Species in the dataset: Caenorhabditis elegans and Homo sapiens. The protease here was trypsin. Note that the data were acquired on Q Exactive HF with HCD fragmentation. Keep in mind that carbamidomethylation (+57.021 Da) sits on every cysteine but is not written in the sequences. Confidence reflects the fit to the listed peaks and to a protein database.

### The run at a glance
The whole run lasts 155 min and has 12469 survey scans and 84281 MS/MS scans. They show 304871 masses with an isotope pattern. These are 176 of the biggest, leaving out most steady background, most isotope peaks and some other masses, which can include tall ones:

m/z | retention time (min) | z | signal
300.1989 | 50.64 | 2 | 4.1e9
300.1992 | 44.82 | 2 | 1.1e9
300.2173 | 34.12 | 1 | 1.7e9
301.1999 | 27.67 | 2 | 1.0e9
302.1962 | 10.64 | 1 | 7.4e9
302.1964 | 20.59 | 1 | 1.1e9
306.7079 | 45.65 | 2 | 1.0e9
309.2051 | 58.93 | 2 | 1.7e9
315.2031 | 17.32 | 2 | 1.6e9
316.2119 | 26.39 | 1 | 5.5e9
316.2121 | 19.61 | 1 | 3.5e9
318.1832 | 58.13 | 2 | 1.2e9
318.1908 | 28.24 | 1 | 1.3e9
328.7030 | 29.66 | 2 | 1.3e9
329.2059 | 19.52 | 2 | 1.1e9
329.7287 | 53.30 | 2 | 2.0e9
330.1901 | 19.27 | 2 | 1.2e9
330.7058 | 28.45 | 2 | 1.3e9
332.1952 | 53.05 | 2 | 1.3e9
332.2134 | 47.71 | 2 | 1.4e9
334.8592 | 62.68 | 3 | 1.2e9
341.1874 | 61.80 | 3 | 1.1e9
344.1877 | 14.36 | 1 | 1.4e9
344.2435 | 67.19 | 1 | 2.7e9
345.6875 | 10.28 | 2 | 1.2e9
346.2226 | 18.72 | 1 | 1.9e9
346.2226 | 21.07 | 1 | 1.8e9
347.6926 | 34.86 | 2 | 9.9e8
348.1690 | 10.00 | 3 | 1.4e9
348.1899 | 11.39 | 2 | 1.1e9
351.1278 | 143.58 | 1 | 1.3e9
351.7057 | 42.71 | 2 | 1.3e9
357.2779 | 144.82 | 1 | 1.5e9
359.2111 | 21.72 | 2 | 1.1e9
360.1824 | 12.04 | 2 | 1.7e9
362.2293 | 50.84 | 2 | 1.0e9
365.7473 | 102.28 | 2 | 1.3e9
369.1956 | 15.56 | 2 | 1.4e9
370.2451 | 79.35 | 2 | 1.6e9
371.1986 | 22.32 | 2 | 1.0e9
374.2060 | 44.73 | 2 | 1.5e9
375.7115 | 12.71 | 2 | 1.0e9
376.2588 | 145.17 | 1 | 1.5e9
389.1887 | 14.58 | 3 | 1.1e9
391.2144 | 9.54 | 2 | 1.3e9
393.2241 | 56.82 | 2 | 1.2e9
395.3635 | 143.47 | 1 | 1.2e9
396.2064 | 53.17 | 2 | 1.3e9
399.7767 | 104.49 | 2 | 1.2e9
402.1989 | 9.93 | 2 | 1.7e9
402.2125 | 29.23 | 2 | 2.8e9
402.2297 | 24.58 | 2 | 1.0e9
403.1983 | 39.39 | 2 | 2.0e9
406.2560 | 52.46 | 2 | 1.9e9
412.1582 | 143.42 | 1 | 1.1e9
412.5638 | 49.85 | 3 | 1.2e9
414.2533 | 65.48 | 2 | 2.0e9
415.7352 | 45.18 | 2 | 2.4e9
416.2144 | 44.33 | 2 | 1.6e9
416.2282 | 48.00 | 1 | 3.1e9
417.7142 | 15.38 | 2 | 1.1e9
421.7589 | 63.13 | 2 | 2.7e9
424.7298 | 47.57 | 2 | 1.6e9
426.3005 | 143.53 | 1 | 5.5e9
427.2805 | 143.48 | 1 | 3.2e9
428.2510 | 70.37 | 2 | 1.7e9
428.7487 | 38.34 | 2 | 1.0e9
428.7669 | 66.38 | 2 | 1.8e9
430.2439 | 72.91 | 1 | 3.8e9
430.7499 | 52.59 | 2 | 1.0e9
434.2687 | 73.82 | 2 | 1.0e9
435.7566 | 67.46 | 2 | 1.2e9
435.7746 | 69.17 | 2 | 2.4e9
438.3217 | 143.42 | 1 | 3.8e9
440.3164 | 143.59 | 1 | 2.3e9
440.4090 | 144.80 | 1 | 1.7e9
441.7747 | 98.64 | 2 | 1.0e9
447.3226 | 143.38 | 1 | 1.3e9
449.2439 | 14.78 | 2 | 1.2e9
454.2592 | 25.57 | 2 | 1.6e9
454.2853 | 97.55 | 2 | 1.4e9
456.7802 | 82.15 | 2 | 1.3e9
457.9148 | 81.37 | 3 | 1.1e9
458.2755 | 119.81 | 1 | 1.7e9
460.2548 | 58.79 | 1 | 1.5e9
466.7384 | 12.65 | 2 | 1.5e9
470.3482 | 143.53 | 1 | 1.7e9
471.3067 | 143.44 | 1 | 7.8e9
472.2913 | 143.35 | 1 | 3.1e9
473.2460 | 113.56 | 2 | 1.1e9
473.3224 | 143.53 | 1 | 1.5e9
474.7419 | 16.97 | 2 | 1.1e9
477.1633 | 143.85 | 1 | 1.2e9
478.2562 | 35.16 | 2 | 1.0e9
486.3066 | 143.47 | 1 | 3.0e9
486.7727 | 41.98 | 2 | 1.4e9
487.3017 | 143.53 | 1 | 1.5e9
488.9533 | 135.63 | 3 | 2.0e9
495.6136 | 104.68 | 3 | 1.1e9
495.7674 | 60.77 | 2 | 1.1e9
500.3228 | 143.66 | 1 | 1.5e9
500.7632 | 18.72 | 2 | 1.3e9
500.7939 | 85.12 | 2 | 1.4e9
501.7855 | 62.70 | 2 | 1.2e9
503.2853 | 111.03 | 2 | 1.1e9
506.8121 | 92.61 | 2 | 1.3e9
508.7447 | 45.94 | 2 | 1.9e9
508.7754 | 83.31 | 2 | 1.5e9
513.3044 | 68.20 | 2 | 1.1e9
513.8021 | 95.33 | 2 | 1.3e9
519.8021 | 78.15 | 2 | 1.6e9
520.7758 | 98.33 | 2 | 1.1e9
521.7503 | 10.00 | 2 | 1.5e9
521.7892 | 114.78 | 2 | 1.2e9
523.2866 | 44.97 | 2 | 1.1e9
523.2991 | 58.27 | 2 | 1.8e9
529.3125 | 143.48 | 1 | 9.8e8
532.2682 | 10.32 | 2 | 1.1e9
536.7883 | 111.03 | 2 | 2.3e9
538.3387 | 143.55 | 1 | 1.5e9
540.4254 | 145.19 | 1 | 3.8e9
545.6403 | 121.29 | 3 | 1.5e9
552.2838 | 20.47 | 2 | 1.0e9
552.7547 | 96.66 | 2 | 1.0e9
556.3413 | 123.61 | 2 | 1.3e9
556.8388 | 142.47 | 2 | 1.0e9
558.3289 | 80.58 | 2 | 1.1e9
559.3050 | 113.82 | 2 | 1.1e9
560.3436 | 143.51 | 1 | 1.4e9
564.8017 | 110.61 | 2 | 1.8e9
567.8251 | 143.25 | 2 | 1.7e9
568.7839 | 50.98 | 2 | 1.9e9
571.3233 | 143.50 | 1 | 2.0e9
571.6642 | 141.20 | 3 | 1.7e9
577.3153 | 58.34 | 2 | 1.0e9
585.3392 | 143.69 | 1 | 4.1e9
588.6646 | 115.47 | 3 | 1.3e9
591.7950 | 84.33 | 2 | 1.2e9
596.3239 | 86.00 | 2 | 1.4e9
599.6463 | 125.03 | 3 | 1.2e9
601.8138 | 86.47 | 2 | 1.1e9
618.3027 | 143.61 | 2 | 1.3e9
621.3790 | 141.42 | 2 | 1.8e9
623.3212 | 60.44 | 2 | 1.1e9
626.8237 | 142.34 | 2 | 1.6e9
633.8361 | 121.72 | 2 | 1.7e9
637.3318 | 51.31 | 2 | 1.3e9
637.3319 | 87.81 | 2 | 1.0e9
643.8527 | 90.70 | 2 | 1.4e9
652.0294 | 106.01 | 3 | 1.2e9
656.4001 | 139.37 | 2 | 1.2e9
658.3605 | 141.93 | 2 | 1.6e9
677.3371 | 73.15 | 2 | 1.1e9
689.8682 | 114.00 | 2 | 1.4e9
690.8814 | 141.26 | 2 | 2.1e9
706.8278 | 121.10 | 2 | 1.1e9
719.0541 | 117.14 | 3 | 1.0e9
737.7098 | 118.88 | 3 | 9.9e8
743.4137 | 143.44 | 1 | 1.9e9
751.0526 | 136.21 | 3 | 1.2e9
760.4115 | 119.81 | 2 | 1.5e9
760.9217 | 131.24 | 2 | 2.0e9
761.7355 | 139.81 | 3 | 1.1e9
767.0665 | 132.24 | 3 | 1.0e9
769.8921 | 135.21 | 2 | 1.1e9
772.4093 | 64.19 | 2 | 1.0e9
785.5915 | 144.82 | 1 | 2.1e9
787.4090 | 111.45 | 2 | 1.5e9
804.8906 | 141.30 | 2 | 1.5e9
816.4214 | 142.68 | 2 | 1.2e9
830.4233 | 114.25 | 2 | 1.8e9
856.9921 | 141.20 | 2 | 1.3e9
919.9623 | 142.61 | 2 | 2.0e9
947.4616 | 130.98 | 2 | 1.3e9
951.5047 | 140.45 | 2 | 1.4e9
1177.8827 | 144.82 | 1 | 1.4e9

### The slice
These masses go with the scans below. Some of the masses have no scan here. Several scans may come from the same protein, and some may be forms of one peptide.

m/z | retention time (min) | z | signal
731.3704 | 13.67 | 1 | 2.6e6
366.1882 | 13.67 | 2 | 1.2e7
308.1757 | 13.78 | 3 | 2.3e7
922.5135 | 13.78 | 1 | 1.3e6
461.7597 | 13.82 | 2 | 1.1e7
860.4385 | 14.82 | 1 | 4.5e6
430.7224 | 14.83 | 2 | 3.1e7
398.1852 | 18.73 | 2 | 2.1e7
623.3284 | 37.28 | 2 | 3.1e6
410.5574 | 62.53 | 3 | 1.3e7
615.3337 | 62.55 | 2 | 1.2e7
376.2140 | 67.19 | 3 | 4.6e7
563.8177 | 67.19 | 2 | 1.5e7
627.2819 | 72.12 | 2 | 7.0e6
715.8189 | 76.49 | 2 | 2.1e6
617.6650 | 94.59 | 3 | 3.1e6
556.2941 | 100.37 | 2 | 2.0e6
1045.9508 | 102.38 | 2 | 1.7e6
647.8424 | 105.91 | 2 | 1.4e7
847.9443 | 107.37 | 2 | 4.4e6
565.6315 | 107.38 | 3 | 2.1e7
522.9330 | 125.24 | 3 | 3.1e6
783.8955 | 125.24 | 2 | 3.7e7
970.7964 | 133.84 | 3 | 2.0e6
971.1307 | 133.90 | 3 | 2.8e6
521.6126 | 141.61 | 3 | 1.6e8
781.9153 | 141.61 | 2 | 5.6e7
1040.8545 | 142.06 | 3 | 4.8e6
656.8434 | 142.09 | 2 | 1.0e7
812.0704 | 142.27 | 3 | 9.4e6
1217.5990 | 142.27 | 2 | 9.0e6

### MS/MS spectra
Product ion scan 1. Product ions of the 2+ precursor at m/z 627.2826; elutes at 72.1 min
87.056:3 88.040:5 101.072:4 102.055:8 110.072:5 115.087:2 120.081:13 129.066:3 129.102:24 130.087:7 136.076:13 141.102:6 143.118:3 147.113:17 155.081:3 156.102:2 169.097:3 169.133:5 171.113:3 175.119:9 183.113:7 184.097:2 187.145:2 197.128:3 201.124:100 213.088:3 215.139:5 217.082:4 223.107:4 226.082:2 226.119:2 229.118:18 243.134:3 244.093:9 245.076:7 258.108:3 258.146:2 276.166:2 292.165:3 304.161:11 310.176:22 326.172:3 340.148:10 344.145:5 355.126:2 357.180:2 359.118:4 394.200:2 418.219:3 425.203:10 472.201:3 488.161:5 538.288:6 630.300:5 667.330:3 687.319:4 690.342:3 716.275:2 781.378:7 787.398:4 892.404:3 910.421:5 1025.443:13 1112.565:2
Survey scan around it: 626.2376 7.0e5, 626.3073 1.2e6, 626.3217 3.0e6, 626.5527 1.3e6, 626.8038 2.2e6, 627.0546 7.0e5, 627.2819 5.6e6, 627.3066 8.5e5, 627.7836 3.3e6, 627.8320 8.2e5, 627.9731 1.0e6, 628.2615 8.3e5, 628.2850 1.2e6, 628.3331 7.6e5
Best match: DLDENELDYK
How sure: 99%
Assignments:
147.11  y1
310.18  y2
425.20  y3
538.29  y4
667.33  y5
781.38  y6
910.42  y7
1025.44  y8
229.12  b2
344.15  b3
716.28  b6
129.10  y1-H2O
130.09  y1-NH3
292.17  y2-H2O
892.40  y7-H2O
88.04  a1
201.12  a2
215.14  int EL-CO
217.08  int DE-CO
226.08  int EN-H2O
243.13  int EL
244.09  int EN
245.08  int DE
357.18  int NEL
359.12  int DEN
472.20  int LDEN
488.16  int DENE
87.06  imm N
102.06  imm E
136.08  imm Y

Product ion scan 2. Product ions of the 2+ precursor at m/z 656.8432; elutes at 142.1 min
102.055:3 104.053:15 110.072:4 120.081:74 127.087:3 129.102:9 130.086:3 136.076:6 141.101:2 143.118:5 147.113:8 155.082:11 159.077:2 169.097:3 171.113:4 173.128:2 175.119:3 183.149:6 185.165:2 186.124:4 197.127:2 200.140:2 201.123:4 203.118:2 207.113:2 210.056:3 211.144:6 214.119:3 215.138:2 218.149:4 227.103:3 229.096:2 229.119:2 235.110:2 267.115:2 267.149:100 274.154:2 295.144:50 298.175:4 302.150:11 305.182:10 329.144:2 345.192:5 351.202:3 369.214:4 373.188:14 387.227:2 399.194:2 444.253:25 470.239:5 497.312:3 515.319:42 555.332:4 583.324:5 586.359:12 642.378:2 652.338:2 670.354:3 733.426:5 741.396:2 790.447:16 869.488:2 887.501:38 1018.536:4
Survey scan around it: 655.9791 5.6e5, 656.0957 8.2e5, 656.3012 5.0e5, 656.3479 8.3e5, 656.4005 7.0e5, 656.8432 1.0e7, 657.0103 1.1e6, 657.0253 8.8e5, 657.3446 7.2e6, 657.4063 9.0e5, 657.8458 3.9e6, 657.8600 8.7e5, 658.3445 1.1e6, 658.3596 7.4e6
Best match: FFMPGFAPLSAK
How sure: 99%
Assignments:
147.11  y1
218.15  y2
305.18  y3
515.32  y5
586.36  y6
733.43  y7
790.45  y8
887.50  y9
444.25  y9++
1018.54  y10
295.14  b2
129.10  y1-H2O
130.09  y1-NH3
200.14  y2-H2O
201.12  y2-NH3
497.31  y5-H2O
869.49  y9-H2O
267.15  a2
127.09  int PG-CO
141.10  int AP-CO
155.08  int PG
159.08  int SA
169.10  int AP
183.15  int PL-CO
211.14  int PL
298.18  int PLS
302.15  int PGF
369.21  int APLS
373.19  int PGFA
470.24  int PGFAP
583.32  int PGFAPL
104.05  imm M
120.08  imm F

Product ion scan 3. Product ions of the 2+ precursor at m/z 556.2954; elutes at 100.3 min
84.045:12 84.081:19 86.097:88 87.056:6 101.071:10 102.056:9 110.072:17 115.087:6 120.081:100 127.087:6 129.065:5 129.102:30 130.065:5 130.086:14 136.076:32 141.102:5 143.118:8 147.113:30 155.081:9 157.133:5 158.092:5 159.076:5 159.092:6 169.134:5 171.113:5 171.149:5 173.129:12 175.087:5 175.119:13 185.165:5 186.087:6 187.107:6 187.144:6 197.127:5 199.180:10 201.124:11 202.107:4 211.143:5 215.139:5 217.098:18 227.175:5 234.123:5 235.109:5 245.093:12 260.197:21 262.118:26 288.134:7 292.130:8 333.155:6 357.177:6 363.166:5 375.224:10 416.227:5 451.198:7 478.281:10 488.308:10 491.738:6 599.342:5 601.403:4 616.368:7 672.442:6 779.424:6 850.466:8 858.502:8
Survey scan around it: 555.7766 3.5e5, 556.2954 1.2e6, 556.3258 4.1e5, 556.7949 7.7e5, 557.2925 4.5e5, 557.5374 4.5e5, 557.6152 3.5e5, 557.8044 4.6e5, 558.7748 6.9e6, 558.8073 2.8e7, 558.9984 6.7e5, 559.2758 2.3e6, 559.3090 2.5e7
Best match: FNAYQLDLK
How sure: 99%
Assignments:
147.11  y1
260.20  y2
375.22  y3
488.31  y4
616.37  y5
779.42  y6
850.47  y7
262.12  b2
333.16  b3
129.10  y1-H2O
130.09  y1-NH3
599.34  y5-NH3
245.09  b2-NH3
234.12  a2
158.09  int NA-CO
186.09  int NA
235.11  int AY
292.13  int YQ
357.18  int QLD
363.17  int AYQ
84.05  imm Q-NH3
84.08  imm K-NH3
86.10  imm L/I
87.06  imm N
101.07  imm Q
120.08  imm F
136.08  imm Y

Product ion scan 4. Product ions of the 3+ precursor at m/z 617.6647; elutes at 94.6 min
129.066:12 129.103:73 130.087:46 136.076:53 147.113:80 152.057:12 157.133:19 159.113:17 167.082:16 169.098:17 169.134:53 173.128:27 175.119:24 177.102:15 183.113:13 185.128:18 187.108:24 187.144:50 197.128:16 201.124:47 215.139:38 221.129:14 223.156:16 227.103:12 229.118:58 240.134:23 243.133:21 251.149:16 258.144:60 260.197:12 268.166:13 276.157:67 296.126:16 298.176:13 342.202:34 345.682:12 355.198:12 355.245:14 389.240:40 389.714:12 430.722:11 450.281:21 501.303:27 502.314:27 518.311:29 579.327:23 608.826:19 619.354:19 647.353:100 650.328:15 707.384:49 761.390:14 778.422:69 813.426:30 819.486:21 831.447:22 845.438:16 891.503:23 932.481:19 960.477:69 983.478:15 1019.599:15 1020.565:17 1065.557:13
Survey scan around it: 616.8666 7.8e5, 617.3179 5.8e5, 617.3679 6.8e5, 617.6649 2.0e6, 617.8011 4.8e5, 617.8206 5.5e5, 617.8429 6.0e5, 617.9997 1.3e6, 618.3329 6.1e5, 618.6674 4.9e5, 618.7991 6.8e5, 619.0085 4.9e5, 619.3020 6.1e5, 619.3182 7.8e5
Best match: RVVYEPSELAQEFRK
How sure: 99%
Assignments:
147.11  y1
450.28  y3
579.33  y4
707.38  y5
778.42  y6
389.71  y6++
891.50  y7
355.25  b3
518.31  b4
647.35  b5
960.48  b8
129.10  y1-H2O
130.09  y1-NH3
345.68  y5-NH3++
761.39  y6-NH3
813.43  b7-H2O
619.35  a5
932.48  a8
136.08  imm Y

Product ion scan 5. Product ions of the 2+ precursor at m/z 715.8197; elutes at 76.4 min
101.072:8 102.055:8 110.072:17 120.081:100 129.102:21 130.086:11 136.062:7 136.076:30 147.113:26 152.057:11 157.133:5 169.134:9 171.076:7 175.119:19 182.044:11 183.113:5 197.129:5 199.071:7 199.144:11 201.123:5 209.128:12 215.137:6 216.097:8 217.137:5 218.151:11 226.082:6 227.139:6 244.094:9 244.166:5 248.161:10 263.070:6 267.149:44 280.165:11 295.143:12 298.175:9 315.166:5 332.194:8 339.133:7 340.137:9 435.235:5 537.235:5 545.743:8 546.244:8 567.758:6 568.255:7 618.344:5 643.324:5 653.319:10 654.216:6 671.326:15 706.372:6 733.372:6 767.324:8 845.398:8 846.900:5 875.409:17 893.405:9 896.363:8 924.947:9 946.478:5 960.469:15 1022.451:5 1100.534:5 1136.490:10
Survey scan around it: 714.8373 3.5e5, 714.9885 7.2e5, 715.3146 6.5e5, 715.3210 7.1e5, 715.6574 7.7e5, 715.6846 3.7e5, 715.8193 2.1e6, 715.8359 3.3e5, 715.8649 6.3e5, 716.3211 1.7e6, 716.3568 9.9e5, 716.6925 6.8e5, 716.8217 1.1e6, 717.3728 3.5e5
Best match: FFNECDQELTK
How sure: 99%
Assignments:
147.11  y1
248.16  y2
618.34  y5
733.37  y6
893.41  y7
1022.45  y8
1136.49  y9
295.14  b2
129.10  y1-H2O
130.09  y1-NH3
267.15  a2
101.07  imm Q
102.06  imm E
120.08  imm F

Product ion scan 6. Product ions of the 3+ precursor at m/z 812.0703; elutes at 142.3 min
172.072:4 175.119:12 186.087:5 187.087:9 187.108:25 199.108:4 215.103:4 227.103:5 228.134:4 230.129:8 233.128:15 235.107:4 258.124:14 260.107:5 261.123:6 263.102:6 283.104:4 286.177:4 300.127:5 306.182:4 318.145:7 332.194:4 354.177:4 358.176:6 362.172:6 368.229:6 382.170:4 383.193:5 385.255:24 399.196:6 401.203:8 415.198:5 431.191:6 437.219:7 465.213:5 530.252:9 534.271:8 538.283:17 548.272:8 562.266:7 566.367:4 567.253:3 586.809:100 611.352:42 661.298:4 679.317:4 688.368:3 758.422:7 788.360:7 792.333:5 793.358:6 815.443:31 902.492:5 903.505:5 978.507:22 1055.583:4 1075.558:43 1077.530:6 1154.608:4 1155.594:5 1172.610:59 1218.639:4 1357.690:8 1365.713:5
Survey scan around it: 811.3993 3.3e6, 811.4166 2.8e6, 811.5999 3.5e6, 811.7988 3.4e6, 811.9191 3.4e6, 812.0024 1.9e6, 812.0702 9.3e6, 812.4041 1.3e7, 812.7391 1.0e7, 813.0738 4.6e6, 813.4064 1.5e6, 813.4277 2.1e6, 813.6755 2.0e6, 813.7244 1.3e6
Best match: SVVDFMQGNVGQPPYGFPEPLR
How sure: 99%
Assignments:
175.12  y1
385.26  y3
611.35  y5
306.18  y5++
758.42  y6
815.44  y7
978.51  y8
1075.56  y9
538.28  y9++
1172.61  y10
586.81  y10++
1357.69  y12
187.11  b2
286.18  b3
401.20  b4
548.27  b5
679.32  b6
368.23  y3-NH3
1154.61  y10-H2O
1155.59  y10-NH3
383.19  b4-H2O
661.30  b6-H2O
172.07  int GN
186.09  int QG
199.11  int PE-CO
215.10  int VD
227.10  int PE
233.13  int PY-CO
235.11  int DF-CO
260.11  int MQ
261.12  int PY
263.10  int DF
318.15  int PYG
358.18  int PPY
362.17  int VDF
399.20  int QGNV
415.20  int PPYG
431.19  int GFPE
465.21  int PYGF
562.27  int PPYGF

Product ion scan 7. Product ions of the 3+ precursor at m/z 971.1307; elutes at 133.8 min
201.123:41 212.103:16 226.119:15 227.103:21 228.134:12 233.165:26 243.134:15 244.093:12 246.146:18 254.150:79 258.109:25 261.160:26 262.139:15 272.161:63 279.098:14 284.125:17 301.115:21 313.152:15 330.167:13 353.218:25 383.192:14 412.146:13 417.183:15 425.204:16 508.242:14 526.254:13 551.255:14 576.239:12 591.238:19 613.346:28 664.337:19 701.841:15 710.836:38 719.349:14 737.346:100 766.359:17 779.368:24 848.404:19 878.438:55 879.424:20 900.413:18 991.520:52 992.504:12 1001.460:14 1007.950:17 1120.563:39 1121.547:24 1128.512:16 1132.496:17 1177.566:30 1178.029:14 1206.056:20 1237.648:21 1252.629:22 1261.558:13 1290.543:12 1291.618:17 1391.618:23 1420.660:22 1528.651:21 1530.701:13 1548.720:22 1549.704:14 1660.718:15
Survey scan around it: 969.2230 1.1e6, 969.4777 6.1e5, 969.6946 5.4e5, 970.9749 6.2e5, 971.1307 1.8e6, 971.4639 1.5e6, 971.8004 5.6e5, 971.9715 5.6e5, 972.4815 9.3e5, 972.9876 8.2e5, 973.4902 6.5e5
Best match: AVTVEGPELLNQMHTSAMTYPNTYDK isolated at M+1
How sure: 99%
Assignments:
262.14  y2
425.20  y3
526.25  y4
737.35  y6
900.41  y7
1001.46  y8
1132.50  y9
1391.62  y12
1007.95  y17++
1206.06  y21++
272.16  b3
508.24  y4-H2O
1261.56  y22-H2O++
254.15  b3-H2O
353.22  b4-H2O
284.13  int EGP
313.15  int PNT
330.17  int TVE
383.19  int VEGP
591.24  int PNTYD

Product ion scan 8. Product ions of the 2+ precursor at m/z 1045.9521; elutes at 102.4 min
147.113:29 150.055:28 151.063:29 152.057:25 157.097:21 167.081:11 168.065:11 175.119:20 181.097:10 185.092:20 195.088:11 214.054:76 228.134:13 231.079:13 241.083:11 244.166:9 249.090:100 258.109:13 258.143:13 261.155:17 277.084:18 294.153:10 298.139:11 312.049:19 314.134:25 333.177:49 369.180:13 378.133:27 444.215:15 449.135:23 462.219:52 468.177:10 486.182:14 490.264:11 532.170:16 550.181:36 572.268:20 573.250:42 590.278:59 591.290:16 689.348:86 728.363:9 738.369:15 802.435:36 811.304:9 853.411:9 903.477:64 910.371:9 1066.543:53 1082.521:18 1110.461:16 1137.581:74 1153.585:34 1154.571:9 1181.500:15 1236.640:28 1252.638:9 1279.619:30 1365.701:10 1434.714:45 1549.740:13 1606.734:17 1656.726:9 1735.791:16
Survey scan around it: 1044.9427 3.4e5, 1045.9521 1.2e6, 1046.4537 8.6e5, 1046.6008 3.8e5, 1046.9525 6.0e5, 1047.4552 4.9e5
Best match: unknown

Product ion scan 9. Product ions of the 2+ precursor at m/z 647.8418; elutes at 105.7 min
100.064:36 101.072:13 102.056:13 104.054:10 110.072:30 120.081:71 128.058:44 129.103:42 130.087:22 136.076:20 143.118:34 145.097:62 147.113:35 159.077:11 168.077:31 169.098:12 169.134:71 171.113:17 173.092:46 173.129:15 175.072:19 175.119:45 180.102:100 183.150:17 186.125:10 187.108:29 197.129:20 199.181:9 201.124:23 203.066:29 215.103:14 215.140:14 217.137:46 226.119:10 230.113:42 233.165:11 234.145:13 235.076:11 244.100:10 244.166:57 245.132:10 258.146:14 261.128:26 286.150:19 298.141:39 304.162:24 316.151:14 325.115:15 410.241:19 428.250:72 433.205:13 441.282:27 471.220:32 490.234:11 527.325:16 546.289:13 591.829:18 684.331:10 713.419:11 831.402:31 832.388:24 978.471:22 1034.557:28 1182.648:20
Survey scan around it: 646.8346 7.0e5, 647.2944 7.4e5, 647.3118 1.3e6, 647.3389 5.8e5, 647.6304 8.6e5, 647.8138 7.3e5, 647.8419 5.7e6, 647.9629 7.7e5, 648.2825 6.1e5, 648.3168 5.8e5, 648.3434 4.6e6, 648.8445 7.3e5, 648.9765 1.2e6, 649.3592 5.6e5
Best match: IM[Oxidation]SSFSVVPSPK
How sure: 99%
Assignments:
147.11  y1
244.17  y2
428.25  y4
527.33  y5
713.42  y7
1034.56  y10
261.13  b2
129.10  y1-H2O
130.09  y1-NH3
410.24  y4-H2O
197.13  b2-CH4SO
104.05  imm M
120.08  imm F

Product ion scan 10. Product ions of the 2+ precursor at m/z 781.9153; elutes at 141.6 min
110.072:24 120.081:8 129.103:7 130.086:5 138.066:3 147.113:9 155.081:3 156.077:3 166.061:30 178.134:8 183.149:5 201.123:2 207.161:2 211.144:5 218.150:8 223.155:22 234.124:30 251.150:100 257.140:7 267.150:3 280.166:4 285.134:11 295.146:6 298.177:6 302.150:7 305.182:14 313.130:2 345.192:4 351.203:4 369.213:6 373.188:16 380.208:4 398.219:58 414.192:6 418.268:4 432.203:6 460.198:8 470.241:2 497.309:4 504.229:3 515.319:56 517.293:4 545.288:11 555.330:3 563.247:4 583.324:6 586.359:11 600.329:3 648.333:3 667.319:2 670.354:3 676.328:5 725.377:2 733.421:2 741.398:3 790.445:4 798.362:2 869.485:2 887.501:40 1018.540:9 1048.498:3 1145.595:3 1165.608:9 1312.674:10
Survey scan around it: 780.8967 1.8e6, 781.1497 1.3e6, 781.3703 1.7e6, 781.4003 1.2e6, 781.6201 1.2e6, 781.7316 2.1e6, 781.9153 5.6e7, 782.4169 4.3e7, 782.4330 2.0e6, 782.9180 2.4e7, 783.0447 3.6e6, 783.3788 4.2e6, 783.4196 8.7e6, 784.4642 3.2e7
Relative to scan 2, this peptide measures about 250.14 Da heavier. Shared peaks include that scan's y2, y3, y5, y6, y7, y8, y9 and y10. Shifted by that mass: scan 2's b2 to 545.29 (b4 here).
Best match: LHFFMPGFAPLSAK
How sure: 99%
Assignments:
147.11  y1
218.15  y2
305.18  y3
418.27  y4
515.32  y5
586.36  y6
733.42  y7
790.45  y8
887.50  y9
1018.54  y10
1165.61  y11
1312.67  y12
725.38  y13++
251.15  b2
398.22  b3
545.29  b4
676.33  b5
1048.50  b9
129.10  y1-H2O
130.09  y1-NH3
201.12  y2-NH3
497.31  y5-H2O
869.49  y9-H2O
648.33  y12-NH3++
380.21  b3-H2O
223.16  a2
517.29  a4
155.08  int PG
183.15  int PL-CO
211.14  int PL
257.14  int HF-CO
267.15  int FF-CO
280.17  int PLS-H2O
285.13  int HF
295.15  int FF
298.18  int PLS
302.15  int PGF
369.21  int APLS
373.19  int PGFA
432.20  int HFF
470.24  int PGFAP
563.25  int HFFM
583.32  int PGFAPL
110.07  imm H
120.08  imm F

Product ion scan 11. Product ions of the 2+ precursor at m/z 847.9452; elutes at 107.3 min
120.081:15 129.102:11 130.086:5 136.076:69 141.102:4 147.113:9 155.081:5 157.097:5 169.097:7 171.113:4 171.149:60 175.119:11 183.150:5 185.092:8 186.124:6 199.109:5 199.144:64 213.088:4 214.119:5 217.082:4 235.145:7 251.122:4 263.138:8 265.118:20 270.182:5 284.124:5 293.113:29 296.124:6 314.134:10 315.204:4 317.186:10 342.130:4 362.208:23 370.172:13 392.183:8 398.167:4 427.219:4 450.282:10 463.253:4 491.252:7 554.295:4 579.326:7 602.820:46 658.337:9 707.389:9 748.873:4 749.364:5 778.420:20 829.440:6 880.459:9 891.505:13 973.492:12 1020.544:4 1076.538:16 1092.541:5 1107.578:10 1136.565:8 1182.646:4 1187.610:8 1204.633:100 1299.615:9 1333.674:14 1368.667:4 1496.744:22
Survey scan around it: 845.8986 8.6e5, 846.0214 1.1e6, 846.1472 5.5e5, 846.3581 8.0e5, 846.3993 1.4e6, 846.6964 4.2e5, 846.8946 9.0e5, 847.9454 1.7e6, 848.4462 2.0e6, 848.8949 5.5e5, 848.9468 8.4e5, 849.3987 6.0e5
Relative to scan 4, the neutral mass is about 156.10 Da lighter. Shared peaks include scan 4's y1, y3, y4, y5, y6 and y7. Shifted by that mass: scan 4's b3 to 199.14 (b2 here), b4 to 362.21 (b3 here), b5 to 491.25 (b4 here).
Best match: VVYEPSELAQEFRK
How sure: 99%
Assignments:
147.11  y1
450.28  y3
579.33  y4
707.39  y5
778.42  y6
891.51  y7
1020.54  y8
1107.58  y9
554.30  y9++
1204.63  y10
602.82  y10++
1333.67  y11
1496.74  y12
748.87  y12++
199.14  b2
362.21  b3
491.25  b4
129.10  y1-H2O
130.09  y1-NH3
1187.61  y10-NH3
658.34  y11-H2O++
171.15  a2
463.25  a4
157.10  int PS-CO
185.09  int PS
217.08  int SE
235.15  int VY-CO
263.14  int VY
265.12  int YE-CO
293.11  int YE
296.12  int EPS-H2O
314.13  int EPS
392.18  int VYE
427.22  int PSEL
120.08  imm F
136.08  imm Y

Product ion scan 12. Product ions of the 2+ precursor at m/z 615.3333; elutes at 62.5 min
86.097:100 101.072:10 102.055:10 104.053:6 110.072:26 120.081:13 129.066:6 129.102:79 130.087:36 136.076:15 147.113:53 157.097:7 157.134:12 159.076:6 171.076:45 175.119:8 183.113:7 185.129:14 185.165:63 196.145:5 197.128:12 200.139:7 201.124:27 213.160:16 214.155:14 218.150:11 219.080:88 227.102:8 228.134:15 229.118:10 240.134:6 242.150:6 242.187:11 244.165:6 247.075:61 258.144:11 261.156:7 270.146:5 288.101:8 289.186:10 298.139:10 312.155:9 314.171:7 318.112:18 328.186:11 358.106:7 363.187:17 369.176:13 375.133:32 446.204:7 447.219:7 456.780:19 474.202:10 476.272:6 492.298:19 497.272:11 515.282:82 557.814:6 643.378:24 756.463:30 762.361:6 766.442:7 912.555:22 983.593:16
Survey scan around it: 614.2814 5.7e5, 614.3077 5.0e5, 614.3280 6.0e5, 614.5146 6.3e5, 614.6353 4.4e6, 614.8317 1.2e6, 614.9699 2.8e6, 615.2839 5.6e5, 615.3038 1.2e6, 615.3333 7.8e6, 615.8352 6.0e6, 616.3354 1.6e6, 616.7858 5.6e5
Best match: DMAGVLKPEAAK
How sure: 99%
Assignments:
147.11  y1
218.15  y2
289.19  y3
515.28  y5
643.38  y6
756.46  y7
912.56  y9
456.78  y9++
983.59  y10
492.30  y10++
557.81  y11++
247.08  b2
318.11  b3
375.13  b4
474.20  b5
129.10  y1-H2O
130.09  y1-NH3
200.14  y2-H2O
201.12  y2-NH3
497.27  y5-H2O
219.08  a2
446.20  a5
101.07  int AG-CO
129.07  int AG
157.10  int GV
185.17  int VL-CO
213.16  int VL
227.10  int PE
228.13  int AGV
242.19  int LK
298.14  int PEA
369.18  int PEAA
86.10  imm L/I
102.06  imm E
104.05  imm M

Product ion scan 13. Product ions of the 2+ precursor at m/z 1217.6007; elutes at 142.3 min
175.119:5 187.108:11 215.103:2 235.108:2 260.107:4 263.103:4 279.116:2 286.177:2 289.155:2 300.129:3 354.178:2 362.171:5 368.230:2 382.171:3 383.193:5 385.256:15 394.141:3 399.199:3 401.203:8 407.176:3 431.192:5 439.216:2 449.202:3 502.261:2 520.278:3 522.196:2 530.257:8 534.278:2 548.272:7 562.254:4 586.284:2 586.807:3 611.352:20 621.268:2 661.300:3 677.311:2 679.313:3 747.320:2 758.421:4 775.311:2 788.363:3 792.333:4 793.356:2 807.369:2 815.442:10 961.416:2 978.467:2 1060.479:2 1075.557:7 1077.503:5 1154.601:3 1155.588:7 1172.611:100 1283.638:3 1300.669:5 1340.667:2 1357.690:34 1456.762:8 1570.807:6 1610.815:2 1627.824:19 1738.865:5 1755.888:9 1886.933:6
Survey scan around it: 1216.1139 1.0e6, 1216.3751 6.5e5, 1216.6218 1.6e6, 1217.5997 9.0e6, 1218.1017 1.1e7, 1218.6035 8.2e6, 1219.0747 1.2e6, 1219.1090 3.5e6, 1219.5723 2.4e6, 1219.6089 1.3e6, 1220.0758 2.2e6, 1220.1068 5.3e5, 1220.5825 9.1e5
The same neutral mass as scan 6, at another charge and at about the same time. Recurring here: that scan's y1, y3, y5, y6, y7, y9, y10 and y12.
Best match: SVVDFMQGNVGQPPYGFPEPLR
How sure: 99%
Assignments:
175.12  y1
385.26  y3
611.35  y5
758.42  y6
815.44  y7
1075.56  y9
1172.61  y10
1300.67  y11
1357.69  y12
1456.76  y13
1570.81  y14
1627.82  y15
1755.89  y16
1886.93  y17
187.11  b2
286.18  b3
401.20  b4
548.27  b5
679.31  b6
807.37  b7
1077.50  b10
368.23  y3-NH3
1154.60  y10-H2O
1155.59  y10-NH3
1283.64  y11-NH3
1340.67  y12-NH3
1738.87  y16-NH3
383.19  b4-H2O
530.26  b5-H2O
661.30  b6-H2O
961.42  b9-NH3
1060.48  b10-NH3
520.28  a5
215.10  int VD
235.11  int DF-CO
260.11  int MQ
263.10  int DF
279.12  int FM
300.13  int QGN
362.17  int VDF
394.14  int DFM
399.20  int QGNV
407.18  int FMQ
431.19  int GFPE

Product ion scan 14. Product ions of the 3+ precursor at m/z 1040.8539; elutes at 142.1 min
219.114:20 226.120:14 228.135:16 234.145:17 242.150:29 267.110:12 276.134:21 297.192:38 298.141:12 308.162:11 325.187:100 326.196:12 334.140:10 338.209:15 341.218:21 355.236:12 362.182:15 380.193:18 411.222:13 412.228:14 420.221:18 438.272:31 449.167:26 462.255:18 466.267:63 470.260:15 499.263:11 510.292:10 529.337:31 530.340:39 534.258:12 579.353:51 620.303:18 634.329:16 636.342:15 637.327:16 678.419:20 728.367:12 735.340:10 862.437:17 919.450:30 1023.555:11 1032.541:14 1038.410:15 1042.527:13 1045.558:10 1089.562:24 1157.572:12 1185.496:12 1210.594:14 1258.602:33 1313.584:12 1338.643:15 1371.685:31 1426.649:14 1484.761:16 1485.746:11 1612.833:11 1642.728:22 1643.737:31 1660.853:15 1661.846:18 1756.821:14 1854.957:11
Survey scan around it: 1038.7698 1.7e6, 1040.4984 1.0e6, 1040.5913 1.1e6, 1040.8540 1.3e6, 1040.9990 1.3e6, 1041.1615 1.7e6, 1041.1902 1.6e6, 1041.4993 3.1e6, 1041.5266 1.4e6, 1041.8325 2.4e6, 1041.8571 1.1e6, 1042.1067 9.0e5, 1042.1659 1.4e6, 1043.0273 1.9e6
Best match: HEIPGGQYTNLQFQAFSLGLGPQFDEVK
How sure: 90%
Assignments:
637.33  y5
862.44  y7
919.45  y8
1032.54  y9
1089.56  y10
267.11  b2
380.19  b3
534.26  b5
1210.59  b11
1338.64  b12
620.30  y5-NH3
636.34  y12-H2O++
362.18  b3-H2O

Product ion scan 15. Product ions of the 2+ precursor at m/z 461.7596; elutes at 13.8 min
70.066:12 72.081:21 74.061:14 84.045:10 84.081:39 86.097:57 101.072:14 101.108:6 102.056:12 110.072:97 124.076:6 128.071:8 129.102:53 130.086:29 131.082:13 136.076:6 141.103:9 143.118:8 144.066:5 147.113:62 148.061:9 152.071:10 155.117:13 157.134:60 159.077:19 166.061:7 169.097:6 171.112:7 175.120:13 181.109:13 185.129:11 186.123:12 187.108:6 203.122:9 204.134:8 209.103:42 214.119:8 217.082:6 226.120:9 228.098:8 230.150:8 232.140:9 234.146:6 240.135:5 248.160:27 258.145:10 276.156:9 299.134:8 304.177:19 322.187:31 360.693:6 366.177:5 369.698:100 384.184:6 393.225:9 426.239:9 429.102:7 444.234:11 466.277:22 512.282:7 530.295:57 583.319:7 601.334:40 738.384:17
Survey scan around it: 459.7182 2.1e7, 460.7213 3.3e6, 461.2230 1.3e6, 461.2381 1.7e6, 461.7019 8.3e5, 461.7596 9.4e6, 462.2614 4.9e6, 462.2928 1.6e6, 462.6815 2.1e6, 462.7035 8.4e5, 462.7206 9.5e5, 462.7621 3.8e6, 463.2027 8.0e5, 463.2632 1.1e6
Best match: AIHAPQGTK
How sure: 99%
Assignments:
147.11  y1
248.16  y2
530.30  y5
601.33  y6
738.38  y7
369.70  y7++
426.24  y8++
185.13  b2
322.19  b3
393.23  b4
129.10  y1-H2O
130.09  y1-NH3
230.15  y2-H2O
512.28  y5-H2O
583.32  y6-H2O
360.69  y7-H2O++
304.18  b3-H2O
157.13  a2
131.08  int GT-CO
141.10  int AP-CO
159.08  int GT
169.10  int AP
181.11  int HA-CO
209.10  int HA
226.12  int PQ
70.07  imm P
74.06  imm T
84.05  imm Q-NH3
84.08  imm K-NH3
86.10  imm L/I
101.07  imm Q
101.11  imm K
110.07  imm H

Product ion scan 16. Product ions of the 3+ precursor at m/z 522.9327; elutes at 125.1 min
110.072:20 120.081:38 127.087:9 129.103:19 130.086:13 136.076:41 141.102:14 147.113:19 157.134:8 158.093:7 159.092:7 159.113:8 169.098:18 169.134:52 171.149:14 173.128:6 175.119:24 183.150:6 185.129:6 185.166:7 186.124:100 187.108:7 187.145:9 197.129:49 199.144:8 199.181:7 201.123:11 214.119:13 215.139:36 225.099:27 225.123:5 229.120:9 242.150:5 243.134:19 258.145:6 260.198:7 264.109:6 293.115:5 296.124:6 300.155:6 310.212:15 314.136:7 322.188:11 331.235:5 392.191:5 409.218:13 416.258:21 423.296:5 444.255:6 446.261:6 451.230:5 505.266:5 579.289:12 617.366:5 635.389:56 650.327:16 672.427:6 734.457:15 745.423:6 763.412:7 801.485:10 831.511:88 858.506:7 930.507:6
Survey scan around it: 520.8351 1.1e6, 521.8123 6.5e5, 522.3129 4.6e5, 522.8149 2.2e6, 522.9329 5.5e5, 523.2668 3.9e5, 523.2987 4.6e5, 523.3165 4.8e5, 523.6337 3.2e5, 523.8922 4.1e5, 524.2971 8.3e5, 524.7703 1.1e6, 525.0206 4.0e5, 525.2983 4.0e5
Compared with scan 11, the neutral mass is about 128.10 Da lighter. Recurring here: that scan's b2. Moved by the same mass: that scan's y3 to 322.19 (y2 here), y4 to 451.23 (y3 here), y5 to 579.29 (y4 here), y6 to 650.33 (y5 here), y7 to 763.41 (y6 here).
Best match: VVYEPSELAQEFR
How sure: 99%
Assignments:
175.12  y1
322.19  y2
451.23  y3
579.29  y4
650.33  y5
763.41  y6
199.14  b2
158.09  y1-NH3
171.15  a2
120.08  imm F
136.08  imm Y

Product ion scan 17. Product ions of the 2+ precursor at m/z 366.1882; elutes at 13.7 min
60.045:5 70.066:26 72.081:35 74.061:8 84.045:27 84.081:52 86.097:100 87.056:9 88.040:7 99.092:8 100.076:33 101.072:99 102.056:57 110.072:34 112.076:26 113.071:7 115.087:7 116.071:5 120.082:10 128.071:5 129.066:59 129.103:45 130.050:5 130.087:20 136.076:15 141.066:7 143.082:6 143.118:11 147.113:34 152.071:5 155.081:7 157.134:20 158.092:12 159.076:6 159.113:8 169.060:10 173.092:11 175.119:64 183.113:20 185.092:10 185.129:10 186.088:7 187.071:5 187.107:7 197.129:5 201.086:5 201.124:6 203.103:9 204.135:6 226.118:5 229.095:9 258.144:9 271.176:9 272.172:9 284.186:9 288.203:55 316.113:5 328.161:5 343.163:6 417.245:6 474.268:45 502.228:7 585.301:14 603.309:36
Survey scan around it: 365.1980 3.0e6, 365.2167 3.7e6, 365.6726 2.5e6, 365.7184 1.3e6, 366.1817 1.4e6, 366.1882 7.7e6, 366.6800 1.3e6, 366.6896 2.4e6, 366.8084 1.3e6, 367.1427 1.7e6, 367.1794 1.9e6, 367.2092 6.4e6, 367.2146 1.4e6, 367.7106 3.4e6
Best match: GAEGEIR
How sure: 90%
Assignments:
175.12  y1
288.20  y2
417.25  y3
474.27  y4
603.31  y5
129.07  b2
158.09  y1-NH3
271.18  y2-NH3
585.30  y5-H2O
101.07  a2
159.08  int EG-CO
169.06  int EG-H2O
173.09  int AE-CO
187.07  int EG
201.09  int AE
316.11  int EGE
84.05  imm E-H2O
86.10  imm L/I
102.06  imm E

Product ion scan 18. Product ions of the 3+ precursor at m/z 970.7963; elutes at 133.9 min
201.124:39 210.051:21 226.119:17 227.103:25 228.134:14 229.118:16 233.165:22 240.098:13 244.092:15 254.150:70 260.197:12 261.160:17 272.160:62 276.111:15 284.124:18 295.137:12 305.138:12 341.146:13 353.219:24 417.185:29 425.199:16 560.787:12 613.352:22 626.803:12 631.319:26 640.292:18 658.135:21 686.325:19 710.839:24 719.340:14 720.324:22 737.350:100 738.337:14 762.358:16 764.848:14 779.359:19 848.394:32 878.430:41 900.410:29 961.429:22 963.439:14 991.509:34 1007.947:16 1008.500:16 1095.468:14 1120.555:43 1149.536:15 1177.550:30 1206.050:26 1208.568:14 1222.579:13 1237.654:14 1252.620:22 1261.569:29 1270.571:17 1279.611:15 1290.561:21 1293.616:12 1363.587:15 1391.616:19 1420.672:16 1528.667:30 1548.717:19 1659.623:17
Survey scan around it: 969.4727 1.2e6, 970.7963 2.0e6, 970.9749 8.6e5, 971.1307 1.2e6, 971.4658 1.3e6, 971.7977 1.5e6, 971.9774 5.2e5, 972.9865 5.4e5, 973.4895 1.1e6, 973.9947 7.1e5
Best match: AVTVEGPELLNQMHTSAMTYPNTYDK
How sure: 90%
Assignments:
425.20  y3
640.29  y5
737.35  y6
900.41  y7
1290.56  y11
1391.62  y12
1528.67  y13
764.85  y13++
1007.95  y17++
1177.55  y20++
1206.05  y21++
1270.57  y22++
272.16  b3
719.34  y6-H2O
720.32  y6-NH3
1261.57  y22-H2O++
254.15  b3-H2O
353.22  b4-H2O
284.12  int EGP

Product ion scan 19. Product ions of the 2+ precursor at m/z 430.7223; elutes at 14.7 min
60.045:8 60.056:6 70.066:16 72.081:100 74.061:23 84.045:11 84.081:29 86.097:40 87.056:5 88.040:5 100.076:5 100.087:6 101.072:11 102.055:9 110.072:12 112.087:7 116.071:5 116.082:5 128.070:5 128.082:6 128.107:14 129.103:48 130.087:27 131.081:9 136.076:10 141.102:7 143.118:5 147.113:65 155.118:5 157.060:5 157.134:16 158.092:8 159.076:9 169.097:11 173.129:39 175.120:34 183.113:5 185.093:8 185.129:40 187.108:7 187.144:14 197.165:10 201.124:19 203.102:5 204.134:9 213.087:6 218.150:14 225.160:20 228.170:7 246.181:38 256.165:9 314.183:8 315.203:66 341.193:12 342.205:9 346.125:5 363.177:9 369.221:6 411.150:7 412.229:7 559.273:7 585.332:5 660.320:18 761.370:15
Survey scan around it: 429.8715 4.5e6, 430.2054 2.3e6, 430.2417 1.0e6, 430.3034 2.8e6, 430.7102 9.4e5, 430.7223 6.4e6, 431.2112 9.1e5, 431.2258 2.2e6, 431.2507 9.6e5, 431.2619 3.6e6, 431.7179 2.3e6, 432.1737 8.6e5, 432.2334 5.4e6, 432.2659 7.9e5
Best match: VTTEDPAK
How sure: 99%
Assignments:
147.11  y1
218.15  y2
315.20  y3
559.27  y5
660.32  y6
761.37  y7
201.12  b2
129.10  y1-H2O
130.09  y1-NH3
183.11  b2-H2O
173.13  a2
346.13  int TED
70.07  imm P
72.08  imm V
74.06  imm T
84.05  imm E-H2O
84.08  imm K-NH3
88.04  imm D
102.06  imm E

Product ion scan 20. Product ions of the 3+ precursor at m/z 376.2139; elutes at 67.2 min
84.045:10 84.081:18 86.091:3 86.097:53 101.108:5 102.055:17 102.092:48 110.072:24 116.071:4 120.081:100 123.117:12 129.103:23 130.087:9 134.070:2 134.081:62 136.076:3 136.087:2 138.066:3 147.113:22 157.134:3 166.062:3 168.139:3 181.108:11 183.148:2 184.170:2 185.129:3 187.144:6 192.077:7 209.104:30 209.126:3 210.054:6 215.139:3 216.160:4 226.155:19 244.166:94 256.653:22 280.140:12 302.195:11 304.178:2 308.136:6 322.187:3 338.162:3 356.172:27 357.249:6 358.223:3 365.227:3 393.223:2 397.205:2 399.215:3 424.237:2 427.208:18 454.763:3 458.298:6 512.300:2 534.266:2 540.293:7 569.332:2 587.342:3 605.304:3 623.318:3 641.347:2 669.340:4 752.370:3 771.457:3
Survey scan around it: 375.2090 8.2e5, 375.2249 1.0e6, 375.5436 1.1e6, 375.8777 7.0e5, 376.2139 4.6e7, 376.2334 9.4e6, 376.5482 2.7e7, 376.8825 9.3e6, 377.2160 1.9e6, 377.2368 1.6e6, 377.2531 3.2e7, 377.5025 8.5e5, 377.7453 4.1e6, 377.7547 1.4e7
Best match: FAHALETLPK
How sure: 99%
Assignments:
147.11  y1
244.17  y2
357.25  y3
458.30  y4
587.34  y5
771.46  y7
454.76  y8++
356.17  b3
427.21  b4
540.29  b5
669.34  b6
129.10  y1-H2O
130.09  y1-NH3
226.16  y2-H2O
569.33  y5-H2O
338.16  b3-H2O
752.37  b7-H2O
399.22  a4
512.30  a5
157.13  int AL-CO
181.11  int AH-CO
185.13  int AL
187.14  int TL-CO
209.10  int AH
215.14  int TL
280.14  int AHA
322.19  int HAL
393.22  int AHAL
84.05  imm E-H2O
84.08  imm K-NH3
86.10  imm L/I
101.11  imm K
102.06  imm E
110.07  imm H
120.08  imm F

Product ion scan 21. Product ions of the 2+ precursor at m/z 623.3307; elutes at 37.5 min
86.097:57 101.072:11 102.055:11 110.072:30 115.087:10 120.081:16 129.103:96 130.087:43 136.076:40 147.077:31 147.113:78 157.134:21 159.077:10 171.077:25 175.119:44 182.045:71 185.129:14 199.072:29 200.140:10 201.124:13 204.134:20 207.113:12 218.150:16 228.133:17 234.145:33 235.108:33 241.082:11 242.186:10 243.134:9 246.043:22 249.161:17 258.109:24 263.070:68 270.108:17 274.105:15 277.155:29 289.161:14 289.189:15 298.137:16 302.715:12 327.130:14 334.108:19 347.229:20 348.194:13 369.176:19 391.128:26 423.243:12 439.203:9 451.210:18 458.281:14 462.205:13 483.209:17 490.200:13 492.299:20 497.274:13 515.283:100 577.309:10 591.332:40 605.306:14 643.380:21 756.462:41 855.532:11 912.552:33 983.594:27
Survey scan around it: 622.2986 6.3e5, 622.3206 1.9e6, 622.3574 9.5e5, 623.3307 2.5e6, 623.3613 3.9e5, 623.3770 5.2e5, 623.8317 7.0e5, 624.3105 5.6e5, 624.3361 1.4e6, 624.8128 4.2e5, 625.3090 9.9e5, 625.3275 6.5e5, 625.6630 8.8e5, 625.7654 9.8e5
Against scan 12, this peptide measures about 15.99 Da heavier. Shared peaks include that scan's y2, y3, y5, y6, y7, y9, y10 and y10++. Moved by the same mass: that scan's b2 to 263.07, b3 to 334.11, b4 to 391.13, b5 to 490.20.
Best match: DM[Oxidation]AGVLKPEAAK
How sure: 99%
Assignments:
147.11  y1
218.15  y2
289.19  y3
515.28  y5
643.38  y6
756.46  y7
855.53  y8
912.55  y9
983.59  y10
492.30  y10++
263.07  b2
334.11  b3
391.13  b4
490.20  b5
129.10  y1-H2O
130.09  y1-NH3
200.14  y2-H2O
201.12  y2-NH3
497.27  y5-H2O
199.07  b2-CH4SO
270.11  b3-CH4SO
327.13  b4-CH4SO
462.21  a5
591.33  prec-CH4SO++
228.13  int AGV
369.18  int PEAA
86.10  imm L/I
102.06  imm E

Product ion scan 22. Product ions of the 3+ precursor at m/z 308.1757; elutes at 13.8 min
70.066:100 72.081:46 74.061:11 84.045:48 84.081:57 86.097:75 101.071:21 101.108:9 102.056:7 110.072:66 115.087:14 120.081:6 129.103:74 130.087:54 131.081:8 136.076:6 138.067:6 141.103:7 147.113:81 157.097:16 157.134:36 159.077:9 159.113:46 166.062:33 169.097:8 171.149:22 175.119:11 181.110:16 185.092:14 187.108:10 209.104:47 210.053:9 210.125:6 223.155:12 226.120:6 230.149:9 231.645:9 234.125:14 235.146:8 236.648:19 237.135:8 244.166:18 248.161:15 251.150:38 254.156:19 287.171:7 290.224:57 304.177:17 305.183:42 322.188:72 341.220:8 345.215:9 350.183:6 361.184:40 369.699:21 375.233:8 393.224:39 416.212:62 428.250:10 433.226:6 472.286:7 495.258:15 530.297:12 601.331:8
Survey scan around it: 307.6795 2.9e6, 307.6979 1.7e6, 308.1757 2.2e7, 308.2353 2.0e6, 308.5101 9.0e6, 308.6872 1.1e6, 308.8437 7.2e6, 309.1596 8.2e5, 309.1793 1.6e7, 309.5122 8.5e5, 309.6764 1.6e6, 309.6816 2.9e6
Same neutral mass as scan 15, at another charge and at about the same time. Recurring here: that scan's b3, b4, y1, y2, y5, y6 and y7++.
Best match: AIHAPQGTK
How sure: 99%
Assignments:
147.11  y1
74.06  y1++
248.16  y2
305.18  y3
530.30  y5
601.33  y6
369.70  y7++
322.19  b3
393.22  b4
129.10  y1-H2O
130.09  y1-NH3
230.15  y2-H2O
287.17  y3-H2O
416.21  y4-NH3
361.18  y7-NH3++
304.18  b3-H2O
157.13  a2
131.08  int GT-CO
141.10  int AP-CO
159.08  int GT
169.10  int AP
181.11  int HA-CO
209.10  int HA
223.16  int IH-CO
226.12  int PQ
251.15  int IH
70.07  imm P
84.05  imm Q-NH3
84.08  imm K-NH3
86.10  imm L/I
101.07  imm Q
101.11  imm K
110.07  imm H

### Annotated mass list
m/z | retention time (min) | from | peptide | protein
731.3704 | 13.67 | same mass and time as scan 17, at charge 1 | GAEGEIR | cct-8
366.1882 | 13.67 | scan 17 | GAEGEIR | cct-8
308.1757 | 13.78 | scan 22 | AIHAPQGTK | pyc-1
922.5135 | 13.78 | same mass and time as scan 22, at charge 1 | AIHAPQGTK | pyc-1
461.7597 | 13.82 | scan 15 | AIHAPQGTK | pyc-1
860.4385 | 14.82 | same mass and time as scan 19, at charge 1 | VTTEDPAK | pyc-1
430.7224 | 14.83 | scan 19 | VTTEDPAK | pyc-1
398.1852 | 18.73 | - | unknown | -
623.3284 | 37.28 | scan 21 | DM[Oxidation]AGVLKPEAAK | pyc-1
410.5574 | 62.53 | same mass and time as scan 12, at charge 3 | DMAGVLKPEAAK | pyc-1
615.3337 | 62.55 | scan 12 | DMAGVLKPEAAK | pyc-1
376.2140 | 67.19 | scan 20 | FAHALETLPK | cct-8
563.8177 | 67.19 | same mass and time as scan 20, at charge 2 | FAHALETLPK | cct-8
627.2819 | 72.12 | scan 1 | DLDENELDYK | C01H6.8
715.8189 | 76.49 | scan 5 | FFNECDQELTK | Xenotropic and polytropic retrovirus receptor 1 homolog (Q9XX10)
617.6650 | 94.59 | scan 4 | RVVYEPSELAQEFRK | nuo-2
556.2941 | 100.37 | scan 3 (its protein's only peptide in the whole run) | FNAYQLDLK | spe-11 (rests on one peptide)
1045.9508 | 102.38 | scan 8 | unknown | -
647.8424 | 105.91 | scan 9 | IM[Oxidation]SSFSVVPSPK | tbb-2
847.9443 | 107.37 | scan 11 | VVYEPSELAQEFRK | nuo-2
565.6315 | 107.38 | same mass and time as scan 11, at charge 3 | VVYEPSELAQEFRK | nuo-2
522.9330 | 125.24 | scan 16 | VVYEPSELAQEFR | nuo-2
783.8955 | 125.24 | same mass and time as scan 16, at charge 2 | VVYEPSELAQEFR | nuo-2
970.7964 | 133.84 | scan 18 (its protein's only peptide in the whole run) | AVTVEGPELLNQMHTSAMTYPNTYDK | Tyrosine-protein phosphatase domain-containing protein (Q20019) (rests on one peptide)
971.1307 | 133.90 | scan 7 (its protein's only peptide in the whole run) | AVTVEGPELLNQMHTSAMTYPNTYDK isolated at M+1 | Tyrosine-protein phosphatase domain-containing protein (Q20019) (rests on one peptide)
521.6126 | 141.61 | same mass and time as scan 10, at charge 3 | LHFFMPGFAPLSAK | tbb-2
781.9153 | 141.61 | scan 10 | LHFFMPGFAPLSAK | tbb-2
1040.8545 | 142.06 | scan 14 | HEIPGGQYTNLQFQAFSLGLGPQFDEVK | pyc-1
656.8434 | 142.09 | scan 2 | FFMPGFAPLSAK | tbb-2
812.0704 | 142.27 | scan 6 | SVVDFMQGNVGQPPYGFPEPLR | pyc-1
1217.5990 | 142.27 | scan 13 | SVVDFMQGNVGQPPYGFPEPLR | pyc-1

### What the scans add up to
- Scans 2, 9 and 10: 3 peptides of Tubulin beta-2 chain (tbb-2, P52275). These scans cover residues 163-174 and 263-276 of its 450 residues.
- Scans 4, 11 and 16: 3 peptides of NADH dehydrogenase [ubiquinone] iron-sulfur protein 3, mitochondrial (nuo-2, Q86NC2). These scans cover residues 215-229 of its 268 residues.
- Scans 6, 12, 13, 14, 15, 19, 21 and 22: 5 peptides of Pyruvate carboxylase 1 (pyc-1, O17732). These scans cover residues 373-380, 738-749, 860-887, 939-960 and 1155-1163 of its 1175 residues.
- Scans 17 and 20: 2 peptides of T-complex protein 1 subunit theta (cct-8, Q9N358). These scans cover residues 226-232 and 441-450 of its 548 residues.